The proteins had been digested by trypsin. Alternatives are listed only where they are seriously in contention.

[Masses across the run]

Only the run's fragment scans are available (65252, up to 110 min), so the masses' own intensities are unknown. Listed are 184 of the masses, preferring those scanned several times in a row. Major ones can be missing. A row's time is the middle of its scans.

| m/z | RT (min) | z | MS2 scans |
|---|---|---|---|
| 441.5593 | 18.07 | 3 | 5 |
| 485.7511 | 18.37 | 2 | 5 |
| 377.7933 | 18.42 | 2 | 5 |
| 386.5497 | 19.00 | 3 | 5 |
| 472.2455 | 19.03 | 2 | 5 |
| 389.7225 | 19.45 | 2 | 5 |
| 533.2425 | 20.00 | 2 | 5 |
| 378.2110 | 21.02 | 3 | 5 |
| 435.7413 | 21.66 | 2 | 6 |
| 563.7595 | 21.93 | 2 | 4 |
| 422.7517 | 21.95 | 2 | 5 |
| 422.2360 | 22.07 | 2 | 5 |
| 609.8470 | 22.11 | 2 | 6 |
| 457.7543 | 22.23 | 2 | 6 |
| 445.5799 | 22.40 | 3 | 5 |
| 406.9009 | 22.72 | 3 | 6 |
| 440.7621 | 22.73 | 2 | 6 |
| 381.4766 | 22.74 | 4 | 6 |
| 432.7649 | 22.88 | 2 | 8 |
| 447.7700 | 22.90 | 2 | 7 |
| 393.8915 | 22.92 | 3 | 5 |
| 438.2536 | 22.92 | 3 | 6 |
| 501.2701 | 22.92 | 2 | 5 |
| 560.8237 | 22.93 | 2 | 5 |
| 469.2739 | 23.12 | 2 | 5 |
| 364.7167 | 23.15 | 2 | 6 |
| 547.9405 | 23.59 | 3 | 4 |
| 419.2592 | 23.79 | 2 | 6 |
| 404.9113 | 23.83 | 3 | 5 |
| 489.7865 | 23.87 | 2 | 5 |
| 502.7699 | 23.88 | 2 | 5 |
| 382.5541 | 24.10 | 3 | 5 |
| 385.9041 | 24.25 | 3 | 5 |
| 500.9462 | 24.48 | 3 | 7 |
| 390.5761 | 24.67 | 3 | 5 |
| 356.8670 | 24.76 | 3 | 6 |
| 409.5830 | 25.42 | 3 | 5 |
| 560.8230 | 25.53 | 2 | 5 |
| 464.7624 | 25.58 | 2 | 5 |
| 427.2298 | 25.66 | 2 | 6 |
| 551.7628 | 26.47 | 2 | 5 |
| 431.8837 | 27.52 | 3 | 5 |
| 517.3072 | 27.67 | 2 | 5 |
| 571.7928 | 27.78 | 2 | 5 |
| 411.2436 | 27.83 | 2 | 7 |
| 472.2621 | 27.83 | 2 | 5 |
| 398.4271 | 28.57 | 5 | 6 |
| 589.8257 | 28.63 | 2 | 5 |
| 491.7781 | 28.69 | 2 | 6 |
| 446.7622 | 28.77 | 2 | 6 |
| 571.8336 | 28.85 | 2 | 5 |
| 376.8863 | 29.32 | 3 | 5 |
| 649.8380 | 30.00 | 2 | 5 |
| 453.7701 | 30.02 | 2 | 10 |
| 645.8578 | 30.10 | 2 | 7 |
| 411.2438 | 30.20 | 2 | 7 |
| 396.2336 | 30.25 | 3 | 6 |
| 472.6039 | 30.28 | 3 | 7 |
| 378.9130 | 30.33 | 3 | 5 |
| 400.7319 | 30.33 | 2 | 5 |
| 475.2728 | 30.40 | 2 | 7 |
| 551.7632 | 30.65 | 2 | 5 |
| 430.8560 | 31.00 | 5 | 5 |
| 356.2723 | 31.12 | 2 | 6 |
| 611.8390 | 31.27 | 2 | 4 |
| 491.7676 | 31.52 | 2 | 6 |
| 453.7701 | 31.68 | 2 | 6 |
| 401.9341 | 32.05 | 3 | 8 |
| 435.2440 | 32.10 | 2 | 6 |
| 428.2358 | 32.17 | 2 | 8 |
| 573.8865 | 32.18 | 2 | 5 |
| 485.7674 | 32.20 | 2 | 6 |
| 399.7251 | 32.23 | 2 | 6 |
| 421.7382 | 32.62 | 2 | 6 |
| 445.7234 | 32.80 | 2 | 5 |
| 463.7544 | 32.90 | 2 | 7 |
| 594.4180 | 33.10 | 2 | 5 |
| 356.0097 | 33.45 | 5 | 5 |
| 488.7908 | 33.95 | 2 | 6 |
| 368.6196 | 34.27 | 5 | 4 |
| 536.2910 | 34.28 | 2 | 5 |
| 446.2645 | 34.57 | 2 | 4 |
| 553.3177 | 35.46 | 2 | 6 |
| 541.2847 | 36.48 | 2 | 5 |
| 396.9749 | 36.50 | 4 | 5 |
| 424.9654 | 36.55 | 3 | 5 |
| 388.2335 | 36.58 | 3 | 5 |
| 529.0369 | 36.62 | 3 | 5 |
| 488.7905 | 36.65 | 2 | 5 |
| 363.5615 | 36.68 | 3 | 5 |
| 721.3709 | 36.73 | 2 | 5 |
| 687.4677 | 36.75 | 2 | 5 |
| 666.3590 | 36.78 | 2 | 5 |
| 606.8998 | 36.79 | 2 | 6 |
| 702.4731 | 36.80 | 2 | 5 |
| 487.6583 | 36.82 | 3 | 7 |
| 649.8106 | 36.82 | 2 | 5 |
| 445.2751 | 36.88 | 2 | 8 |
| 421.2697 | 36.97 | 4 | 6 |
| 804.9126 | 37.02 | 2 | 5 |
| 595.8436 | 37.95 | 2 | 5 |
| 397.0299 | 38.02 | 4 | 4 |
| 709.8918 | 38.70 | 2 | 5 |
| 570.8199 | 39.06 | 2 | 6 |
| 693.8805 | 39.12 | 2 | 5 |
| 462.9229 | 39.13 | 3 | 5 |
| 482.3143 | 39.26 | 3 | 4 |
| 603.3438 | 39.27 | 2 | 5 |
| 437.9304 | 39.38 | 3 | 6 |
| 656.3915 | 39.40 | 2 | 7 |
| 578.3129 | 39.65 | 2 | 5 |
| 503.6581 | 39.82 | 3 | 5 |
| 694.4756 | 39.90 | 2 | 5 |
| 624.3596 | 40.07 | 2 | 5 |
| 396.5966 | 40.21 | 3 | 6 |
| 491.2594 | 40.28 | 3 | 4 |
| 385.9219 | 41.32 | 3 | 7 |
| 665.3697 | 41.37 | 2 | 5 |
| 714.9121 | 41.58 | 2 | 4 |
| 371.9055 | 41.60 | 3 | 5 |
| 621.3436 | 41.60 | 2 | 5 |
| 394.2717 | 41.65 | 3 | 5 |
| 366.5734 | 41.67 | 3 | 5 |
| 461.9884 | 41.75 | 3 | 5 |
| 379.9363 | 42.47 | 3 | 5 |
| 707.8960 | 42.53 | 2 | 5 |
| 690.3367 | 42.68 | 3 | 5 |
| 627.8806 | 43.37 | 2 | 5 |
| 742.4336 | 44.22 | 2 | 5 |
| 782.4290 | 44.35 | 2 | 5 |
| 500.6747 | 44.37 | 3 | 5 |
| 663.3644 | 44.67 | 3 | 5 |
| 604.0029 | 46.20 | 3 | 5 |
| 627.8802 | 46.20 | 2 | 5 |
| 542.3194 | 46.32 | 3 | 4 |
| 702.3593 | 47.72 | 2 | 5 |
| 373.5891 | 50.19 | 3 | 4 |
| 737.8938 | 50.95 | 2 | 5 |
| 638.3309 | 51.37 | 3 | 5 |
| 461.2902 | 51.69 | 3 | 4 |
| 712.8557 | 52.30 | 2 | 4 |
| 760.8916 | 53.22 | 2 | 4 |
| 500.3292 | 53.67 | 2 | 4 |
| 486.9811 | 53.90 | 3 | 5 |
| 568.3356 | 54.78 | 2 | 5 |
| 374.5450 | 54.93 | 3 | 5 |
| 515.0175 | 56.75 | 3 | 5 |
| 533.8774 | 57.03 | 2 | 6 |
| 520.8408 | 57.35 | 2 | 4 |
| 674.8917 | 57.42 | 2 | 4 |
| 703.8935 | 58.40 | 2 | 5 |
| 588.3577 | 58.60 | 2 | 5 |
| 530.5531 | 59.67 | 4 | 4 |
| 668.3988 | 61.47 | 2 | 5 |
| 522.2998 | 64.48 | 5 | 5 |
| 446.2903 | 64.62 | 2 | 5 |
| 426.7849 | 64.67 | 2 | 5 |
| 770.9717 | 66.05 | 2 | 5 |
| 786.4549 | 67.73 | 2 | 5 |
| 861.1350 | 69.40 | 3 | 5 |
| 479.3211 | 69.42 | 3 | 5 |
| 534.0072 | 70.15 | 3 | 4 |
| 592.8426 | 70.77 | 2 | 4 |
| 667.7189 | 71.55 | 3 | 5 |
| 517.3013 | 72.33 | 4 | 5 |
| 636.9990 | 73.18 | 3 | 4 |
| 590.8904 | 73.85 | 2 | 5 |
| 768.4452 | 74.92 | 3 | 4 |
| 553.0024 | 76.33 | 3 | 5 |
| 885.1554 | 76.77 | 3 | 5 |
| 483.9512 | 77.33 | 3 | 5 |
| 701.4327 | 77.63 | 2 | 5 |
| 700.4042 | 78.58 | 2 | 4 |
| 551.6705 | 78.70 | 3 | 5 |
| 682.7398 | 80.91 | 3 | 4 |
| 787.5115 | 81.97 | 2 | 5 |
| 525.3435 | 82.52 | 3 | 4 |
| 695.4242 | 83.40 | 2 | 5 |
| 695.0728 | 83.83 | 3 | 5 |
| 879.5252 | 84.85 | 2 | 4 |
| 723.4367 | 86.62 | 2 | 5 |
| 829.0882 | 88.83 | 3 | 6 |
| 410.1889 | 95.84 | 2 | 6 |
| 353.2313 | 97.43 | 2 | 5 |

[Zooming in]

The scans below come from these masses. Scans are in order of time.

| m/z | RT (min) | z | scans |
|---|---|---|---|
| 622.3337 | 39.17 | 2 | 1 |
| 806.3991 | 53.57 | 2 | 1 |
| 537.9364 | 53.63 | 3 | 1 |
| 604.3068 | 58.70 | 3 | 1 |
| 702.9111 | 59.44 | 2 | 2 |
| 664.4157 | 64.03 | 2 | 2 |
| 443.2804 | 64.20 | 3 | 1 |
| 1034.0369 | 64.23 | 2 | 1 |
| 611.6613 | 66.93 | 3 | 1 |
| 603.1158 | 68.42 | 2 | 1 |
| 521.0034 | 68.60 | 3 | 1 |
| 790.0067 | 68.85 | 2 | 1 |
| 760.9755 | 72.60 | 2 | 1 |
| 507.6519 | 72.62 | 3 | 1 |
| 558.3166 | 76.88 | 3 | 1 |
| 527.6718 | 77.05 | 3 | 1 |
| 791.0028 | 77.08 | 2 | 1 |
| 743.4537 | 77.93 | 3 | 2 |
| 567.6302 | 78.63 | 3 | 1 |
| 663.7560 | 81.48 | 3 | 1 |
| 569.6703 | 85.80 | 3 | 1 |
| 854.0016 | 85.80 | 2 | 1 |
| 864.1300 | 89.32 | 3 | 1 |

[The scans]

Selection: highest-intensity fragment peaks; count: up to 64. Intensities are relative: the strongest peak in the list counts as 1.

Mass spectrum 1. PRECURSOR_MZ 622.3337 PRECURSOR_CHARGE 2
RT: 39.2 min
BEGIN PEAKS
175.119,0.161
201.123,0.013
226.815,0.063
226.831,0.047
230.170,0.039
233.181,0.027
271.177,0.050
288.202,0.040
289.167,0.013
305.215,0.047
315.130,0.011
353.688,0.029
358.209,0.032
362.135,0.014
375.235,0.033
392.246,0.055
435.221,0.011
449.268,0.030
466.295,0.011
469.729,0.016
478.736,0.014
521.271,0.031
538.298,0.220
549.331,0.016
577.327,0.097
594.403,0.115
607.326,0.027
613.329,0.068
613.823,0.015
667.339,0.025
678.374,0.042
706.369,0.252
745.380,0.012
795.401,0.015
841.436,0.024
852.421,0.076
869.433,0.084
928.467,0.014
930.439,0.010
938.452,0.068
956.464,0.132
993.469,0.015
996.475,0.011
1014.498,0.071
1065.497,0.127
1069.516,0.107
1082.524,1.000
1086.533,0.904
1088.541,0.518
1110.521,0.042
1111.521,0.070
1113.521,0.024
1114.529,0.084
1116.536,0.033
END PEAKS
Fragment ions: 175.119 is y1+, 288.202 is y2+, 375.235 is y3+, 538.298 is y4+, 667.339 is y5+, 795.401 is y6+, 852.421 is y7+, 392.246 is b1+, 449.268 is b2+, 577.327 is b3+, 706.369 is b4+, 869.433 is b5+, 956.464 is b6+, 271.177 is y2-NH3+, 358.209 is y3-NH3+, 521.271 is y4-NH3+, 938.452 is b6-H2O+, 549.331 is a3+, 678.374 is a4+, 841.436 is a5+, 928.467 is a6+, 613.329 is parent-H2O++, 613.823 is parent-NH3++, 315.130 is internal-GQE, 305.215 is whole tag
Hits:
#1 (+304.21)-SGQEYSLR	0.99

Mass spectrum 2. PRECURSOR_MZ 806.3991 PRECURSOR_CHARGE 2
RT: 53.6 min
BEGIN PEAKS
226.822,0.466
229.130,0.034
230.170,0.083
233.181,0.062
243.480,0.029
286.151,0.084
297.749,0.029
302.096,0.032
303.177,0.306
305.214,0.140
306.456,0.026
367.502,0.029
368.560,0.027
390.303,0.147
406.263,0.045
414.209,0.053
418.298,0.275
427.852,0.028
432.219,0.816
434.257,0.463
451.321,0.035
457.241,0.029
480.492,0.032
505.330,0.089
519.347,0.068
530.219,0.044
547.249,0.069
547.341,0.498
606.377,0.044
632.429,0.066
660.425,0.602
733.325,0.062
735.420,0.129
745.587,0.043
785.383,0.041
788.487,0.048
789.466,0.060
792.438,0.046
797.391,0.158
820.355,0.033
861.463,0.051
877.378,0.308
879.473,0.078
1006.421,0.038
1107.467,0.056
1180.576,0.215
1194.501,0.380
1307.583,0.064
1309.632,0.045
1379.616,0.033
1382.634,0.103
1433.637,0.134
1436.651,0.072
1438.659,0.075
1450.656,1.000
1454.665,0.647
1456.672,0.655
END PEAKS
Fragment ions: 303.177 is y3+, 432.219 is y4+, 547.249 is y5+, 733.325 is y6+, 820.355 is y7+, 877.378 is y8+, 1006.421 is y9+, 1107.467 is y10+, 1194.501 is y11+, 418.298 is b1+, 505.330 is b2+, 606.377 is b3+, 735.420 is b4+, 792.438 is b5+, 879.473 is b6+, 1180.576 is b8+, 1309.632 is b9+, 229.130 is y2-NH3+, 286.151 is y3-NH3+, 414.209 is y4-H2O+, 530.219 is y5-NH3+, 861.463 is b6-H2O+, 390.303 is a1+, 797.391 is parent-H2O++, 302.096 is internal-DEG, 305.214 is whole tag
Hits:
#1 (+304.21)-LSTEGSWDEGAR	0.99

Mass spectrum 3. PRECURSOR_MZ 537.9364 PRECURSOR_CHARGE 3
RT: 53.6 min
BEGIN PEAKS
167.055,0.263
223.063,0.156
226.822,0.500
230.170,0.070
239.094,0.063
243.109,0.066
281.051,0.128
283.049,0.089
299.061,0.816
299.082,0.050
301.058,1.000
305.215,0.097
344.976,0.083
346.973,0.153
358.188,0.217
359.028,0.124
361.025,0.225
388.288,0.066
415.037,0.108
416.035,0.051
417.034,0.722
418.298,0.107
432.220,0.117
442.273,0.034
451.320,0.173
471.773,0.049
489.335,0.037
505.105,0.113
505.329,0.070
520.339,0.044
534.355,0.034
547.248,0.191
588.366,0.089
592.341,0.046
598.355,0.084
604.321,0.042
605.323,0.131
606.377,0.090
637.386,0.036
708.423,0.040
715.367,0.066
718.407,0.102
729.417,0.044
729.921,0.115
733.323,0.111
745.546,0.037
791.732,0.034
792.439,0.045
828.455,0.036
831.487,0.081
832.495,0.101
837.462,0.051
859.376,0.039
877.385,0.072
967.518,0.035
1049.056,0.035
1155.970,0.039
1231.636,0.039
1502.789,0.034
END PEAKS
Same neutral mass as scan 2, at another charge and at about the same time. Recurring here: scan 2's b1+, b2+, b3+, b5+, y4+, y5+, y6+ and y8+.
Fragment ions: 432.220 is y4+, 547.248 is y5+, 733.323 is y6+, 877.385 is y8+, 418.298 is b1+, 505.329 is b2+, 606.377 is b3+, 792.439 is b5+, 859.376 is y8-H2O+, 588.366 is b3-H2O+, 305.215 is whole tag
Hits:
#1 (+304.21)-LSTEGSWDEGAR	0.90

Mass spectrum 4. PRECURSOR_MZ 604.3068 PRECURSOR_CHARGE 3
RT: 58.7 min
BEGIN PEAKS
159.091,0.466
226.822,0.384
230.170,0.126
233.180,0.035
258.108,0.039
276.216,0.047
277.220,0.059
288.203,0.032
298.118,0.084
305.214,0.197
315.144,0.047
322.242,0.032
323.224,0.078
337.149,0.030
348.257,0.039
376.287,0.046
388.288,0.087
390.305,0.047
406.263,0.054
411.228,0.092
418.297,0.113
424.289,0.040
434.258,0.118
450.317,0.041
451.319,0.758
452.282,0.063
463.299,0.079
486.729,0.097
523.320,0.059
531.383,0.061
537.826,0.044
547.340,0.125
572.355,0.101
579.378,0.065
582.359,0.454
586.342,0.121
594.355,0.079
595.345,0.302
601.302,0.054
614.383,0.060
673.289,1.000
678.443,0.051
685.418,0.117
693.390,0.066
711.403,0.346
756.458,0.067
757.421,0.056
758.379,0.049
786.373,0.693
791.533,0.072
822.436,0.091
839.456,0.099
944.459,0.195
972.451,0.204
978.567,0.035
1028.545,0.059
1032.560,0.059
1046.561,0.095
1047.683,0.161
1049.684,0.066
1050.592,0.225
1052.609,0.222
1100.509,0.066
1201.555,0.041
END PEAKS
Fragment ions: 451.319 is y1+, 582.359 is y2+, 711.403 is y3+, 839.456 is y4+, 673.289 is b6+, 337.149 is b6++, 786.373 is b7+, 972.451 is b8+, 486.729 is b8++, 1100.509 is b9+, 693.390 is y3-H2O+, 822.436 is y4-NH3+, 411.228 is y4-H2O++, 758.379 is a7+, 944.459 is a8+, 258.108 is internal-QE, 315.144 is internal-WQ, 159.091 is imm(W), 305.214 is whole tag
Hits:
#1 TREGNDLWQEMK(+304.21)	0.99

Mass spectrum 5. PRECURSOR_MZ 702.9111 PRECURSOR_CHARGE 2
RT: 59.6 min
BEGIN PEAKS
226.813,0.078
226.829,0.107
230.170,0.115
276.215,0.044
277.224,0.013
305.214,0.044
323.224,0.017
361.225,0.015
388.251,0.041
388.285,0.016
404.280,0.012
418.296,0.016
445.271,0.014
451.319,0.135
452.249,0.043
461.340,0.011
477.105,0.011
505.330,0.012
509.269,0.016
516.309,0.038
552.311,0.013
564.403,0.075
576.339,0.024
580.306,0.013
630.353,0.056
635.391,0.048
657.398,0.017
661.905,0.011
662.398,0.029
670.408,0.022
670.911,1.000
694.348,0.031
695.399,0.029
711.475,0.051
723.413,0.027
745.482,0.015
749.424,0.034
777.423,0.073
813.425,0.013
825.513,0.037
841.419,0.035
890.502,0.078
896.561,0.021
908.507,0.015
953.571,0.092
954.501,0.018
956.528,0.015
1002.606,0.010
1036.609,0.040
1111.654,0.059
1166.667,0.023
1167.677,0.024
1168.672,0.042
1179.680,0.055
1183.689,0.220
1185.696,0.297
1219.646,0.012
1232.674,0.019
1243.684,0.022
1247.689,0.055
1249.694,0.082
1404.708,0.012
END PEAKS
Fragment ions: 451.319 is y1+, 564.403 is y2+, 711.475 is y3+, 825.513 is y4+, 953.571 is y6+, 452.249 is b1+, 509.269 is b2+, 580.306 is b3+, 694.348 is b4+, 841.419 is b5+, 954.501 is b6+, 445.271 is b2-CH4SO+, 516.309 is b3-CH4SO+, 630.353 is b4-CH4SO+, 777.423 is b5-CH4SO+, 890.502 is b6-CH4SO+, 552.311 is a3+, 813.425 is a5+, 670.911 is parent-CH4SO++, 305.214 is whole tag
Hits:
#1 (+304.21)-M(+15.99)GANFLK(+304.21)	0.99

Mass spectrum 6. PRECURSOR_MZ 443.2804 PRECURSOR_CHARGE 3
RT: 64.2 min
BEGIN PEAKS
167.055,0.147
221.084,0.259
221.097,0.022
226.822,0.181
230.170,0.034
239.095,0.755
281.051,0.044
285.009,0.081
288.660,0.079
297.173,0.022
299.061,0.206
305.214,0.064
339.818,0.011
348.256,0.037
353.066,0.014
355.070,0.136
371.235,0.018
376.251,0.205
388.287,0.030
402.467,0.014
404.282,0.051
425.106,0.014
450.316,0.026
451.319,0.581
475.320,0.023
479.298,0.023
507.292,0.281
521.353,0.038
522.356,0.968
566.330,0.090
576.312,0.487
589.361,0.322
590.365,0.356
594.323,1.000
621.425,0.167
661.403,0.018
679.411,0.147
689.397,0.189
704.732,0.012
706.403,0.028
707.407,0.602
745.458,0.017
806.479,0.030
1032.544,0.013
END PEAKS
Fragment ions: 451.319 is y1+, 522.356 is y2+, 621.425 is y3+, 376.251 is b1+, 507.292 is b2+, 594.323 is b3+, 707.407 is b4+, 806.479 is b5+, 576.312 is b3-H2O+, 689.397 is b4-H2O+, 348.256 is a1+, 479.298 is a2+, 566.330 is a3+, 679.411 is a4+, 305.214 is whole tag
Hits:
#1 (+304.21)-AMSLVAK(+304.21)	0.98

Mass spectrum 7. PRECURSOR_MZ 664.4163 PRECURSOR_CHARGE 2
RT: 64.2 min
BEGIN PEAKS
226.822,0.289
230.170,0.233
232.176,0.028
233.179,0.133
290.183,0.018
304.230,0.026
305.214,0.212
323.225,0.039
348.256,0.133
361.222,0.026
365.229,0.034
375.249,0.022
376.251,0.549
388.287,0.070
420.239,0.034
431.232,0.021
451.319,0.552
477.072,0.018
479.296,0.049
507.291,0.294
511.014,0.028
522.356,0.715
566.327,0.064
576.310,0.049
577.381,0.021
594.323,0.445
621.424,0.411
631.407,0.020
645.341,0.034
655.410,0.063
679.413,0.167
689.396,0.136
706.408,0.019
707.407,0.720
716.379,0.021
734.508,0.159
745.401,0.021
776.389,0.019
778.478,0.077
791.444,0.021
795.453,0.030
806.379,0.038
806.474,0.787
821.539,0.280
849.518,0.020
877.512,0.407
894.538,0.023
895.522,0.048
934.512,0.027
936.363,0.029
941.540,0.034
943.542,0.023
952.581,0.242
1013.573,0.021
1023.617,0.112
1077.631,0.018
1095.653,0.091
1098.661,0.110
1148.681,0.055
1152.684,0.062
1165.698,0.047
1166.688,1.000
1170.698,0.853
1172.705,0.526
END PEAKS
The same neutral mass as scan 6, at another charge and at about the same time. The peaks in common include scan 6's b1+, b2+, b3+, b4+, b5+, y1+, y2+ and y3+.
Fragment ions: 451.319 is y1+, 522.356 is y2+, 621.424 is y3+, 734.508 is y4+, 821.539 is y5+, 952.581 is y6+, 376.251 is b1+, 507.291 is b2+, 594.323 is b3+, 707.407 is b4+, 806.474 is b5+, 877.512 is b6+, 576.310 is b3-H2O+, 689.396 is b4-H2O+, 348.256 is a1+, 479.296 is a2+, 566.327 is a3+, 679.413 is a4+, 778.478 is a5+, 849.518 is a6+, 655.410 is parent-H2O++, 431.232 is internal-MSLV, 305.214 is whole tag
Hits:
#1 (+304.21)-AMSLVAK(+304.21)	0.99

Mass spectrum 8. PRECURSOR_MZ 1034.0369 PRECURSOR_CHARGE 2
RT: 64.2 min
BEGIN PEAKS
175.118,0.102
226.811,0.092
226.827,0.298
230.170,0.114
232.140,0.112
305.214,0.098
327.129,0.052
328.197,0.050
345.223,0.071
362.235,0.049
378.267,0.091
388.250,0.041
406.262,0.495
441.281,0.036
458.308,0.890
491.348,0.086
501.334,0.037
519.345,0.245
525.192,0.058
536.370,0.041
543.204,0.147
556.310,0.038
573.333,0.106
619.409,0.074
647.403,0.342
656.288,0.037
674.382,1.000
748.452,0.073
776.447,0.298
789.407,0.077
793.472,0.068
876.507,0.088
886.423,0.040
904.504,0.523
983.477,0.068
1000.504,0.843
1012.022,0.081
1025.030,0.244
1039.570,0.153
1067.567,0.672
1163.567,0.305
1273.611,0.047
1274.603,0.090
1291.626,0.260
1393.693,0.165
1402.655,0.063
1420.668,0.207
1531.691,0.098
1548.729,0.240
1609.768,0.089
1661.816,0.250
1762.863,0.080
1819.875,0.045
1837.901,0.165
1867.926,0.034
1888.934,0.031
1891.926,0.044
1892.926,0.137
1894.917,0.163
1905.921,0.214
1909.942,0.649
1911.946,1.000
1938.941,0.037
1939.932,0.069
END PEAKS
Fragment ions: 175.118 is y1+, 232.140 is y2+, 345.223 is y3+, 458.308 is y4+, 573.333 is y5+, 674.382 is y6+, 789.407 is y7+, 1000.504 is y9+, 1163.567 is y10+, 1291.626 is y11+, 1420.668 is y12+, 1548.729 is y13+, 1661.816 is y14+, 406.262 is b1+, 519.345 is b2+, 647.403 is b3+, 776.447 is b4+, 904.504 is b5+, 1067.567 is b6+, 1393.693 is b9+, 1609.768 is b11+, 328.197 is y3-NH3+, 441.281 is y4-NH3+, 556.310 is y5-NH3+, 886.423 is y8-NH3+, 983.477 is y9-NH3+, 1273.611 is y11-H2O+, 1274.603 is y11-NH3+, 1402.655 is y12-H2O+, 1531.691 is y13-NH3+, 501.334 is b2-H2O+, 378.267 is a1+, 491.348 is a2+, 619.409 is a3+, 748.452 is a4+, 876.507 is a5+, 1039.570 is a6+, 1025.030 is parent-H2O++, 327.129 is internal-PND, 543.204 is internal-PNDTD, 656.288 is internal-PNDTDL, 305.214 is whole tag
Hits:
#1 (+304.21)-TLQEQYPNDTDLLGR	0.99

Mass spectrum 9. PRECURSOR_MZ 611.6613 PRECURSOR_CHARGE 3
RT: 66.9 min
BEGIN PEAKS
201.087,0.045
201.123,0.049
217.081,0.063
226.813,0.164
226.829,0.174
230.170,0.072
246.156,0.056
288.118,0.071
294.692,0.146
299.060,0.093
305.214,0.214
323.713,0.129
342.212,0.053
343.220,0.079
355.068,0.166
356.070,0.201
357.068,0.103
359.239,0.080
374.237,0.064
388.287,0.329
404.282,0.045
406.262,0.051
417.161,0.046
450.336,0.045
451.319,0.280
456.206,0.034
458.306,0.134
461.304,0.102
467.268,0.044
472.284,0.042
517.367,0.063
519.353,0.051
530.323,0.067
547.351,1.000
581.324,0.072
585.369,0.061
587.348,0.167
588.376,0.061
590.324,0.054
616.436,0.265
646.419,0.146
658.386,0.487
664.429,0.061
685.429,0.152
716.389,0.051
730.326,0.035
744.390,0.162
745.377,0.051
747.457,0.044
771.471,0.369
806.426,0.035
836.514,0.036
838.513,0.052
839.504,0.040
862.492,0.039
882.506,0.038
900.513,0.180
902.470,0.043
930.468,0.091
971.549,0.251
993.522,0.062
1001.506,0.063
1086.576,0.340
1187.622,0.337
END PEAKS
Fragment ions: 451.319 is y1+, 588.376 is y2+, 294.692 is y2++, 685.429 is y3+, 343.220 is y3++, 581.324 is b2+, 744.390 is b3+, 930.468 is b4+, 1001.506 is b5+, 839.504 is y5-CH4SO+, 716.389 is a3+, 902.470 is a4+, 590.324 is parent-CH4SO+++, 305.214 is whole tag
Hits:
#1 (+304.21)-FEYWAM(+15.99)PHK(+304.21)	0.90

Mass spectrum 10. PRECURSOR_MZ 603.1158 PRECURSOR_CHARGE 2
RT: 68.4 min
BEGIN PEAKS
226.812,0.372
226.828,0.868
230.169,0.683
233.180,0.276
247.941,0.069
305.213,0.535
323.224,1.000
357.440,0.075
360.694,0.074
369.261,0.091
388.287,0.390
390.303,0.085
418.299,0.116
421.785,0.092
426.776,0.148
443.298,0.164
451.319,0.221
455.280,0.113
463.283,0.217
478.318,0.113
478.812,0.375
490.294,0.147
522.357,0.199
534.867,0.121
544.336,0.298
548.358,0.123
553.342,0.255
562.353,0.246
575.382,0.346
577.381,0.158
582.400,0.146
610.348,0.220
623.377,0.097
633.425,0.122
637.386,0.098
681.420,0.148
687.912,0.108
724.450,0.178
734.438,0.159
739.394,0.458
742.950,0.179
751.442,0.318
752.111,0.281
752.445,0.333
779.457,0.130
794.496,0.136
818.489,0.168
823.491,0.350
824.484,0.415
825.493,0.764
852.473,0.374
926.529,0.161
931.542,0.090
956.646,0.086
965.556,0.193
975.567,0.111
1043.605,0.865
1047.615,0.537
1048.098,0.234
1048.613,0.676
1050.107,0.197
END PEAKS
Fragment ions: no assignments
Hits: none found

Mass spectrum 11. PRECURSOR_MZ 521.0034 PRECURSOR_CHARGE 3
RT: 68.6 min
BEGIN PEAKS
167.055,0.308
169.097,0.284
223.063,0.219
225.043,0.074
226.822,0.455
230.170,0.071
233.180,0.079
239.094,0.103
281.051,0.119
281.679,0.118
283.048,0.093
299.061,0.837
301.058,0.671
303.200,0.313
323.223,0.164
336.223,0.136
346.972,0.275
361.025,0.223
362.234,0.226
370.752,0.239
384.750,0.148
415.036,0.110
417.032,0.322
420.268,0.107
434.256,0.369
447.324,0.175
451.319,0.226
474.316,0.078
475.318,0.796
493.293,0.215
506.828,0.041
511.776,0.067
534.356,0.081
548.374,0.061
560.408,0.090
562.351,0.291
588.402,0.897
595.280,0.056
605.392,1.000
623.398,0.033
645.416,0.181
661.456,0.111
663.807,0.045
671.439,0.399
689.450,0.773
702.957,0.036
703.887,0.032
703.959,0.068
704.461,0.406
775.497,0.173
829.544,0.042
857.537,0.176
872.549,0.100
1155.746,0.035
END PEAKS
Fragment ions: 451.319 is y1+, 534.356 is y2+, 605.392 is y3+, 303.200 is y3++, 704.461 is y4+, 775.497 is y5+, 872.549 is y6+, 362.234 is b1+, 475.318 is b2+, 588.402 is b3+, 689.450 is b4+, 857.537 is b6+, 671.439 is b4-H2O+, 447.324 is a2+, 560.408 is a3+, 661.456 is a4+, 829.544 is a6+, 169.097 is internal-PA
Hits:
#1 (+304.21)-GLLTPAVAT(-18.01)K(+304.21)	0.90

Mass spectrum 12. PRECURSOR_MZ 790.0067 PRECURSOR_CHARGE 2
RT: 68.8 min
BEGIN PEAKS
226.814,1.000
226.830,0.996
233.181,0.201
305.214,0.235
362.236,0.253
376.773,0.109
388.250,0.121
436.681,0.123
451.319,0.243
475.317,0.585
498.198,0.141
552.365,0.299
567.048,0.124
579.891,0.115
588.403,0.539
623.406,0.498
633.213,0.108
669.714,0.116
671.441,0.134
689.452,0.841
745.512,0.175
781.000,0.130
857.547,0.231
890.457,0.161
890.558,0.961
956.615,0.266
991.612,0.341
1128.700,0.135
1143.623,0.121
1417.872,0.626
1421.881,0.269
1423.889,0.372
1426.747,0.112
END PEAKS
Against scan 11, the neutral mass is about 18.01 Da heavier. Recurring here: scan 11's b1+, b2+, b3+, b4+, b6+ and y1+. Moved by the same mass: that scan's y2+ to 552.365, y3+ to 623.406, y6+ to 890.558.
Fragment ions: 451.319 is y1+, 552.365 is y2+, 623.406 is y3+, 890.558 is y6+, 991.612 is y7+, 362.236 is b1+, 475.317 is b2+, 588.403 is b3+, 689.452 is b4+, 857.547 is b6+, 956.615 is b7+, 1128.700 is b9+, 388.250 is y5-H2O++, 671.441 is b4-H2O+, 781.000 is parent-H2O++, 305.214 is whole tag
Hits:
#1 (+304.21)-GLLTPAVATK(+304.21)	0.99

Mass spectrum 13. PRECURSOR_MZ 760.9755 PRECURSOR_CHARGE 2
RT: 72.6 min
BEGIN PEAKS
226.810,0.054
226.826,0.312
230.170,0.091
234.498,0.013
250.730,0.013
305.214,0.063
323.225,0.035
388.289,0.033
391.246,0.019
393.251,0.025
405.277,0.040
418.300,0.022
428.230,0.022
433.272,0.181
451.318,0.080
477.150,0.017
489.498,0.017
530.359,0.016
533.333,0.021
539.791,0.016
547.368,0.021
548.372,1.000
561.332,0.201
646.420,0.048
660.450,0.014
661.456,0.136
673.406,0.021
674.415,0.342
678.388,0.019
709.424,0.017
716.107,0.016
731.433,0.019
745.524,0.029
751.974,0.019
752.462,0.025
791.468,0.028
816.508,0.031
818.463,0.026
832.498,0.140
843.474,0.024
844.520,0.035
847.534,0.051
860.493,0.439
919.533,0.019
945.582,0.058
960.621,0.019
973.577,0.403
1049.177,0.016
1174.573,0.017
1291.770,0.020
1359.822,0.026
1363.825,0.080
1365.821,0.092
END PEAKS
Fragment ions: 451.318 is y1+, 548.372 is y2+, 661.456 is y3+, 847.534 is y4+, 960.621 is y5+, 433.272 is b1+, 561.332 is b2+, 674.415 is b3+, 860.493 is b4+, 973.577 is b5+, 530.359 is y2-H2O+, 843.474 is b4-NH3+, 405.277 is a1+, 533.333 is a2+, 646.420 is a3+, 832.498 is a4+, 945.582 is a5+, 751.974 is parent-H2O++, 752.462 is parent-NH3++, 428.230 is internal-QLW, 305.214 is whole tag
Hits:
#1 (+304.21)-QQLWIPK(+304.21)	0.99

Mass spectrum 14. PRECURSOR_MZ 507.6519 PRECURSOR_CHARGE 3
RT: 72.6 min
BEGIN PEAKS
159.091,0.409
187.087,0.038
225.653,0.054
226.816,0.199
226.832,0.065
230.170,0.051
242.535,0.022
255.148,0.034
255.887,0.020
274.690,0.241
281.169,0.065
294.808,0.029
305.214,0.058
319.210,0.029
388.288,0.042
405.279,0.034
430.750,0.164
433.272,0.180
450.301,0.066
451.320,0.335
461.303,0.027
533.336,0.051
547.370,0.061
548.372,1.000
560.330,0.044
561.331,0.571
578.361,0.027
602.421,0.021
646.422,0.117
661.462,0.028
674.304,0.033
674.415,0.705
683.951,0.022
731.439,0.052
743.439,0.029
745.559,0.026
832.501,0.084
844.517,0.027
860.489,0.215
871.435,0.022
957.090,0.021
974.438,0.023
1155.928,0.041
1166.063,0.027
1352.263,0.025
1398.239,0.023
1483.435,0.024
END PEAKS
Same neutral mass as scan 13, at another charge and at about the same time. Recurring here: that scan's b1+, b2+, b3+, b4+, y1+, y2+ and y3+.
Fragment ions: 451.320 is y1+, 548.372 is y2+, 274.690 is y2++, 661.462 is y3+, 433.272 is b1+, 561.331 is b2+, 674.415 is b3+, 860.489 is b4+, 405.279 is a1+, 533.336 is a2+, 646.422 is a3+, 832.501 is a4+, 159.091 is imm(W), 305.214 is whole tag
Hits:
#1 (+304.21)-QQLWIPK(+304.21)	0.99

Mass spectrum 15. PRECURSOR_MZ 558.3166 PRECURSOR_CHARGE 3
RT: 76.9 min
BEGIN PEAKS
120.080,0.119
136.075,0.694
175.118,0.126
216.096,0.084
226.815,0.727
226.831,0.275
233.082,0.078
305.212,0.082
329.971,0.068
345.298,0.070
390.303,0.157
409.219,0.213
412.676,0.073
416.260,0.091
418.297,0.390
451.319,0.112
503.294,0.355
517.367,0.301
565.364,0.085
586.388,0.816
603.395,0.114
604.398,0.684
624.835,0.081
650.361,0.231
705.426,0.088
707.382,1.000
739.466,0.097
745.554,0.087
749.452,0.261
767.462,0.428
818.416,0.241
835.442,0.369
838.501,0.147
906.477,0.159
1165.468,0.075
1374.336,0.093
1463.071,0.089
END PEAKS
Fragment ions: 175.118 is y1+, 416.260 is y3+, 503.294 is y4+, 650.361 is y5+, 707.382 is y6+, 835.442 is y7+, 906.477 is y8+, 418.297 is b1+, 517.367 is b2+, 604.398 is b3+, 767.462 is b4+, 838.501 is b5+, 818.416 is y7-NH3+, 409.219 is y7-H2O++, 586.388 is b3-H2O+, 749.452 is b4-H2O+, 390.303 is a1+, 739.466 is a4+, 216.096 is internal-SQ, 120.080 is imm(F), 136.075 is imm(Y), 305.212 is whole tag
Hits:
#1 (+304.21)-IVSYAQGFSQLR	0.99

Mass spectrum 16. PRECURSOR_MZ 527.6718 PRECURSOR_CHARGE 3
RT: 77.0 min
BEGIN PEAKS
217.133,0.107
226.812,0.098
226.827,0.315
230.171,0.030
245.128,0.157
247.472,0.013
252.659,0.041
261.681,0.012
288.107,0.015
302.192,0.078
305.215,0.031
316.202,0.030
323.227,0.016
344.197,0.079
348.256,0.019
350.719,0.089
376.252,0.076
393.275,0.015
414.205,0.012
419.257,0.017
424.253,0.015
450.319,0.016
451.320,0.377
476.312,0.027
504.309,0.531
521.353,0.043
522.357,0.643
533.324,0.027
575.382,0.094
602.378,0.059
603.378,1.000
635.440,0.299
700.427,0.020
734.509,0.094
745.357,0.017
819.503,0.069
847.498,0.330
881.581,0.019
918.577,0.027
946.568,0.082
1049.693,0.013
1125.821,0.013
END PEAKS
Fragment ions: 451.320 is y1+, 522.357 is y2+, 261.681 is y2++, 635.440 is y3+, 734.509 is y4+, 881.581 is y5+, 376.252 is b1+, 504.309 is b2+, 603.378 is b3+, 700.427 is b4+, 847.498 is b5+, 946.568 is b6+, 348.256 is a1+, 476.312 is a2+, 575.382 is a3+, 819.503 is a5+, 918.577 is a6+, 217.133 is internal-PF-CO, 245.128 is internal-PF, 344.197 is internal-VPF, 305.215 is whole tag
Hits:
#1 (+304.21)-AQVPFVIAK(+304.21)	0.99

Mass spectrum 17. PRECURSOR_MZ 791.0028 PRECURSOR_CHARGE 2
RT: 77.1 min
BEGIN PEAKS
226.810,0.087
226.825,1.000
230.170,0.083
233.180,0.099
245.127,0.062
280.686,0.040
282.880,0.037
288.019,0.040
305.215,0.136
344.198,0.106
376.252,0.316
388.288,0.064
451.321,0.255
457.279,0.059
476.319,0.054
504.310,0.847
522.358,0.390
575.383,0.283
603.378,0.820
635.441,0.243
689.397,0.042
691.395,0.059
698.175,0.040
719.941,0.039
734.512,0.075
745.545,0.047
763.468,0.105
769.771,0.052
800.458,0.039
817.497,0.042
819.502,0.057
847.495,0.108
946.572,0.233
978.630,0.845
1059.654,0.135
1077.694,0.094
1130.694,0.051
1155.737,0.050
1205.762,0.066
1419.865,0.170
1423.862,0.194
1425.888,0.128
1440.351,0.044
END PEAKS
The same neutral mass as scan 16, at another charge and at about the same time. Recurring here: scan 16's b2+, b3+, b5+, b6+, y1+, y2+, y3+ and y4+.
Fragment ions: 451.321 is y1+, 522.358 is y2+, 635.441 is y3+, 734.512 is y4+, 978.630 is y6+, 1077.694 is y7+, 1205.762 is y8+, 376.252 is b1+, 504.310 is b2+, 603.378 is b3+, 847.495 is b5+, 946.572 is b6+, 1059.654 is b7+, 1130.694 is b8+, 476.319 is a2+, 575.383 is a3+, 819.502 is a5+, 245.127 is internal-PF, 344.198 is internal-VPF, 457.279 is internal-PFVI, 305.215 is whole tag
Hits:
#1 (+304.21)-AQVPFVIAK(+304.21)	0.99

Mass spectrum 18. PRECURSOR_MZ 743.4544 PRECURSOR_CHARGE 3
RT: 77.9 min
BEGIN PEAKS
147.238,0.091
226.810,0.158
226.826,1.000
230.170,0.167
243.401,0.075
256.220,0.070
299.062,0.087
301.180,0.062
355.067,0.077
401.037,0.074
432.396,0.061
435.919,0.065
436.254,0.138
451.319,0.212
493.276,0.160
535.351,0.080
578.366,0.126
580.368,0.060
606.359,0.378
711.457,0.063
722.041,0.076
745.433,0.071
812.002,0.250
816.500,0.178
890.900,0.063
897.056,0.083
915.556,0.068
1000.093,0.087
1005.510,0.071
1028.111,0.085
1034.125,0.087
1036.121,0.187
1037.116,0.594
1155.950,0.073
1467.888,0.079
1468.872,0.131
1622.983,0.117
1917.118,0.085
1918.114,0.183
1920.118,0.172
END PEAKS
Fragment ions: 451.319 is y1+, 580.368 is y2+, 535.351 is y4++, 1622.983 is y9+, 812.002 is y9++, 897.056 is y11++, 436.254 is b1+, 493.276 is b2+, 606.359 is b3+, 816.500 is b5+, 578.366 is a3+
Hits:
#1 (+304.21)-MGLPILTEGK(+304.21)EK(+304.21)	0.65
#2 (+304.21)-MGLPLLTEGK(+304.21)EK(+304.21)	0.35

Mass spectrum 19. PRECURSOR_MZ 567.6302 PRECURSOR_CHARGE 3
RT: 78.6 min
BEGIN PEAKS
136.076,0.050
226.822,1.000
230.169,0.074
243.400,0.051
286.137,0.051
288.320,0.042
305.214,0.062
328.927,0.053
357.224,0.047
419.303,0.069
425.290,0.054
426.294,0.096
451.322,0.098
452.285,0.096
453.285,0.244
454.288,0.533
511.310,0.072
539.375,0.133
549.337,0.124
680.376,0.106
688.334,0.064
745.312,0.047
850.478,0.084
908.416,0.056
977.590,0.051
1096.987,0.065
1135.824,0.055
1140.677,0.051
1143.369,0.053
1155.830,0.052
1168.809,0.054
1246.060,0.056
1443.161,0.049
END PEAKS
Fragment ions: 688.334 is y7+, 908.416 is y9+, 549.337 is b2+, 680.376 is b3+, 850.478 is b5+, 136.076 is imm(Y), 305.214 is whole tag
Hits:
#1 (+304.21)-MLMLGYADNVGGR	0.85

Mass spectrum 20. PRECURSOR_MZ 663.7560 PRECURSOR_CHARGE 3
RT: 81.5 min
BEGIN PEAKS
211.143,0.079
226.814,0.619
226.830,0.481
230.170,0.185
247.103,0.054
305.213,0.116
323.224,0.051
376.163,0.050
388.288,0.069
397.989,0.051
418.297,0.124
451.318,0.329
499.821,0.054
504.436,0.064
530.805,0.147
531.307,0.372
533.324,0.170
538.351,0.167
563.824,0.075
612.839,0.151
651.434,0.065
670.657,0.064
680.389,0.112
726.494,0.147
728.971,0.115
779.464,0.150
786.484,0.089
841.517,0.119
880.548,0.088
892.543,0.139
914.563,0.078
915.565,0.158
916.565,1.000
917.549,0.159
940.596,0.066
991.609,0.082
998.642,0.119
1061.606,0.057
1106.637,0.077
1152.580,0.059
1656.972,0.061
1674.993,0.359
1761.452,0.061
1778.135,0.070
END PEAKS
Fragment ions: 451.318 is y1+, 998.642 is y3+, 499.821 is y3++, 728.971 is y7++, 786.484 is y8++, 418.297 is b1+, 533.324 is b2+, 680.389 is b3+, 779.464 is b4+, 892.543 is b5+, 991.609 is b6+, 1106.637 is b7+, 305.213 is whole tag
Hits:
#1 (+304.21)-LDFVLVDK(+304.21)K(+304.21)	0.99

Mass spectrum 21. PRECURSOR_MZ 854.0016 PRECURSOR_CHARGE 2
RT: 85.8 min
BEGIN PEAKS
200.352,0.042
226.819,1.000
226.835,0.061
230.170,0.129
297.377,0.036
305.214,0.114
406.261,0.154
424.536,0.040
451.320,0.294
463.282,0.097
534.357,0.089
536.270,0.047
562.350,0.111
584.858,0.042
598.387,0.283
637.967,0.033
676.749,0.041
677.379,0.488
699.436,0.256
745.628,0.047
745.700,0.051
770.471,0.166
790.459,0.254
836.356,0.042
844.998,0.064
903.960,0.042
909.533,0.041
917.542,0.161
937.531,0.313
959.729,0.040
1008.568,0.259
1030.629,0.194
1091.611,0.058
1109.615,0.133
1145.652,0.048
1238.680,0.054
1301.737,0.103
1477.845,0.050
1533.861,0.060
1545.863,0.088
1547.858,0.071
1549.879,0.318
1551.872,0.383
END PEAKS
Fragment ions: 451.320 is y1+, 598.387 is y2+, 699.436 is y3+, 770.471 is y4+, 917.542 is y5+, 1030.629 is y6+, 1145.652 is y7+, 1301.737 is y9+, 406.261 is b1+, 463.282 is b2+, 562.350 is b3+, 677.379 is b4+, 790.459 is b5+, 937.531 is b6+, 1008.568 is b7+, 1109.615 is b8+, 1091.611 is b8-H2O+, 1238.680 is b9-H2O+, 534.357 is a3+, 909.533 is a6+, 844.998 is parent-H2O++, 305.214 is whole tag
Hits:
#1 (+304.21)-TGVDLFATFK(+304.21)	0.99

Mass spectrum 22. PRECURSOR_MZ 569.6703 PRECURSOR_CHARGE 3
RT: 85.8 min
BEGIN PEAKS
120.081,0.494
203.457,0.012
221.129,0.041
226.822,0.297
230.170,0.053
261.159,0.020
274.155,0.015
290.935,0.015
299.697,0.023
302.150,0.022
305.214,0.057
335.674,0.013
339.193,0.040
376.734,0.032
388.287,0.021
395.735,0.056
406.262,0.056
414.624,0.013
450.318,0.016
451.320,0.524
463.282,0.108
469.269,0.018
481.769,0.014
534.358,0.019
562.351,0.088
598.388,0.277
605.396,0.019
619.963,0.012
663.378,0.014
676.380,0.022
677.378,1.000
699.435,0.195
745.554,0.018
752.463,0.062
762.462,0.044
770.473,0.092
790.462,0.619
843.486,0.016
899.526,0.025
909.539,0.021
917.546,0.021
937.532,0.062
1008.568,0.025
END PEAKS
The same neutral mass as scan 21, in a different charge state and at about the same time. Shared peaks include that scan's b5+, b6+, b7+, y1+, y2+, y3+, y4+ and y5+.
Fragment ions: 451.320 is y1+, 598.388 is y2+, 299.697 is y2++, 699.435 is y3+, 770.473 is y4+, 917.546 is y5+, 406.262 is b1+, 463.282 is b2+, 562.351 is b3+, 677.378 is b4+, 790.462 is b5+, 937.532 is b6+, 1008.568 is b7+, 752.463 is y4-H2O+, 376.734 is y4-H2O++, 899.526 is y5-H2O+, 534.358 is a3+, 762.462 is a5+, 909.539 is a6+, 261.159 is internal-LF, 120.081 is imm(F), 305.214 is whole tag
Hits:
#1 (+304.21)-TGVDLFATFK(+304.21)	0.99

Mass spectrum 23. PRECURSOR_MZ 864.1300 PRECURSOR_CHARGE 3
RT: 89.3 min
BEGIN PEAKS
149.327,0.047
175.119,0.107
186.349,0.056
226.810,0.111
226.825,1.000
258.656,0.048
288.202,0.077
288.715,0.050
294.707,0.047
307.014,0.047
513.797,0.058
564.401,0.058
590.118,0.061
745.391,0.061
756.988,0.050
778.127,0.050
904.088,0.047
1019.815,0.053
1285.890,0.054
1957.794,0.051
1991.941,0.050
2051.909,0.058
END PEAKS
Fragment ions: no assignments
Hits: unknown

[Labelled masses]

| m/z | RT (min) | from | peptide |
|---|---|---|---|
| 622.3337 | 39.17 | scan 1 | (+304.21)-SGQEYSLR |
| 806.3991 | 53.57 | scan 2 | (+304.21)-LSTEGSWDEGAR |
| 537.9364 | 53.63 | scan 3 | (+304.21)-LSTEGSWDEGAR |
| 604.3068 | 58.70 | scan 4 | TREGNDLWQEMK(+304.21) |
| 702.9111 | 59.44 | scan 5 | (+304.21)-M(+15.99)GANFLK(+304.21) |
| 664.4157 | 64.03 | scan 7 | (+304.21)-AMSLVAK(+304.21) |
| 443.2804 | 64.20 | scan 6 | (+304.21)-AMSLVAK(+304.21) |
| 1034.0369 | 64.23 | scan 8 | (+304.21)-TLQEQYPNDTDLLGR |
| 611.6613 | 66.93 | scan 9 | (+304.21)-FEYWAM(+15.99)PHK(+304.21) |
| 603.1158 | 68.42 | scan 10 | no label |
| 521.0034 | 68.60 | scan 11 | (+304.21)-GLLTPAVAT(-18.01)K(+304.21) |
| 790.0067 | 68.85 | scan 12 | (+304.21)-GLLTPAVATK(+304.21) |
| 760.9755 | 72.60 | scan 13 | (+304.21)-QQLWIPK(+304.21) |
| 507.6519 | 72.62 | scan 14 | (+304.21)-QQLWIPK(+304.21) |
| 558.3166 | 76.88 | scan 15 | (+304.21)-IVSYAQGFSQLR |
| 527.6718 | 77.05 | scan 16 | (+304.21)-AQVPFVIAK(+304.21) |
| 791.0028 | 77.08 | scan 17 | (+304.21)-AQVPFVIAK(+304.21) |
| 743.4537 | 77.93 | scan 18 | (+304.21)-MGLPILTEGK(+304.21)EK(+304.21) (I or L uncertain) |
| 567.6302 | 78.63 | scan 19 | (+304.21)-MLMLGYADNVGGR |
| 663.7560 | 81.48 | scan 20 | (+304.21)-LDFVLVDK(+304.21)K(+304.21) |
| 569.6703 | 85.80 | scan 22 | (+304.21)-TGVDLFATFK(+304.21) |
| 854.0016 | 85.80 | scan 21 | (+304.21)-TGVDLFATFK(+304.21) |
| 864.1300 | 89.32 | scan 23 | no label |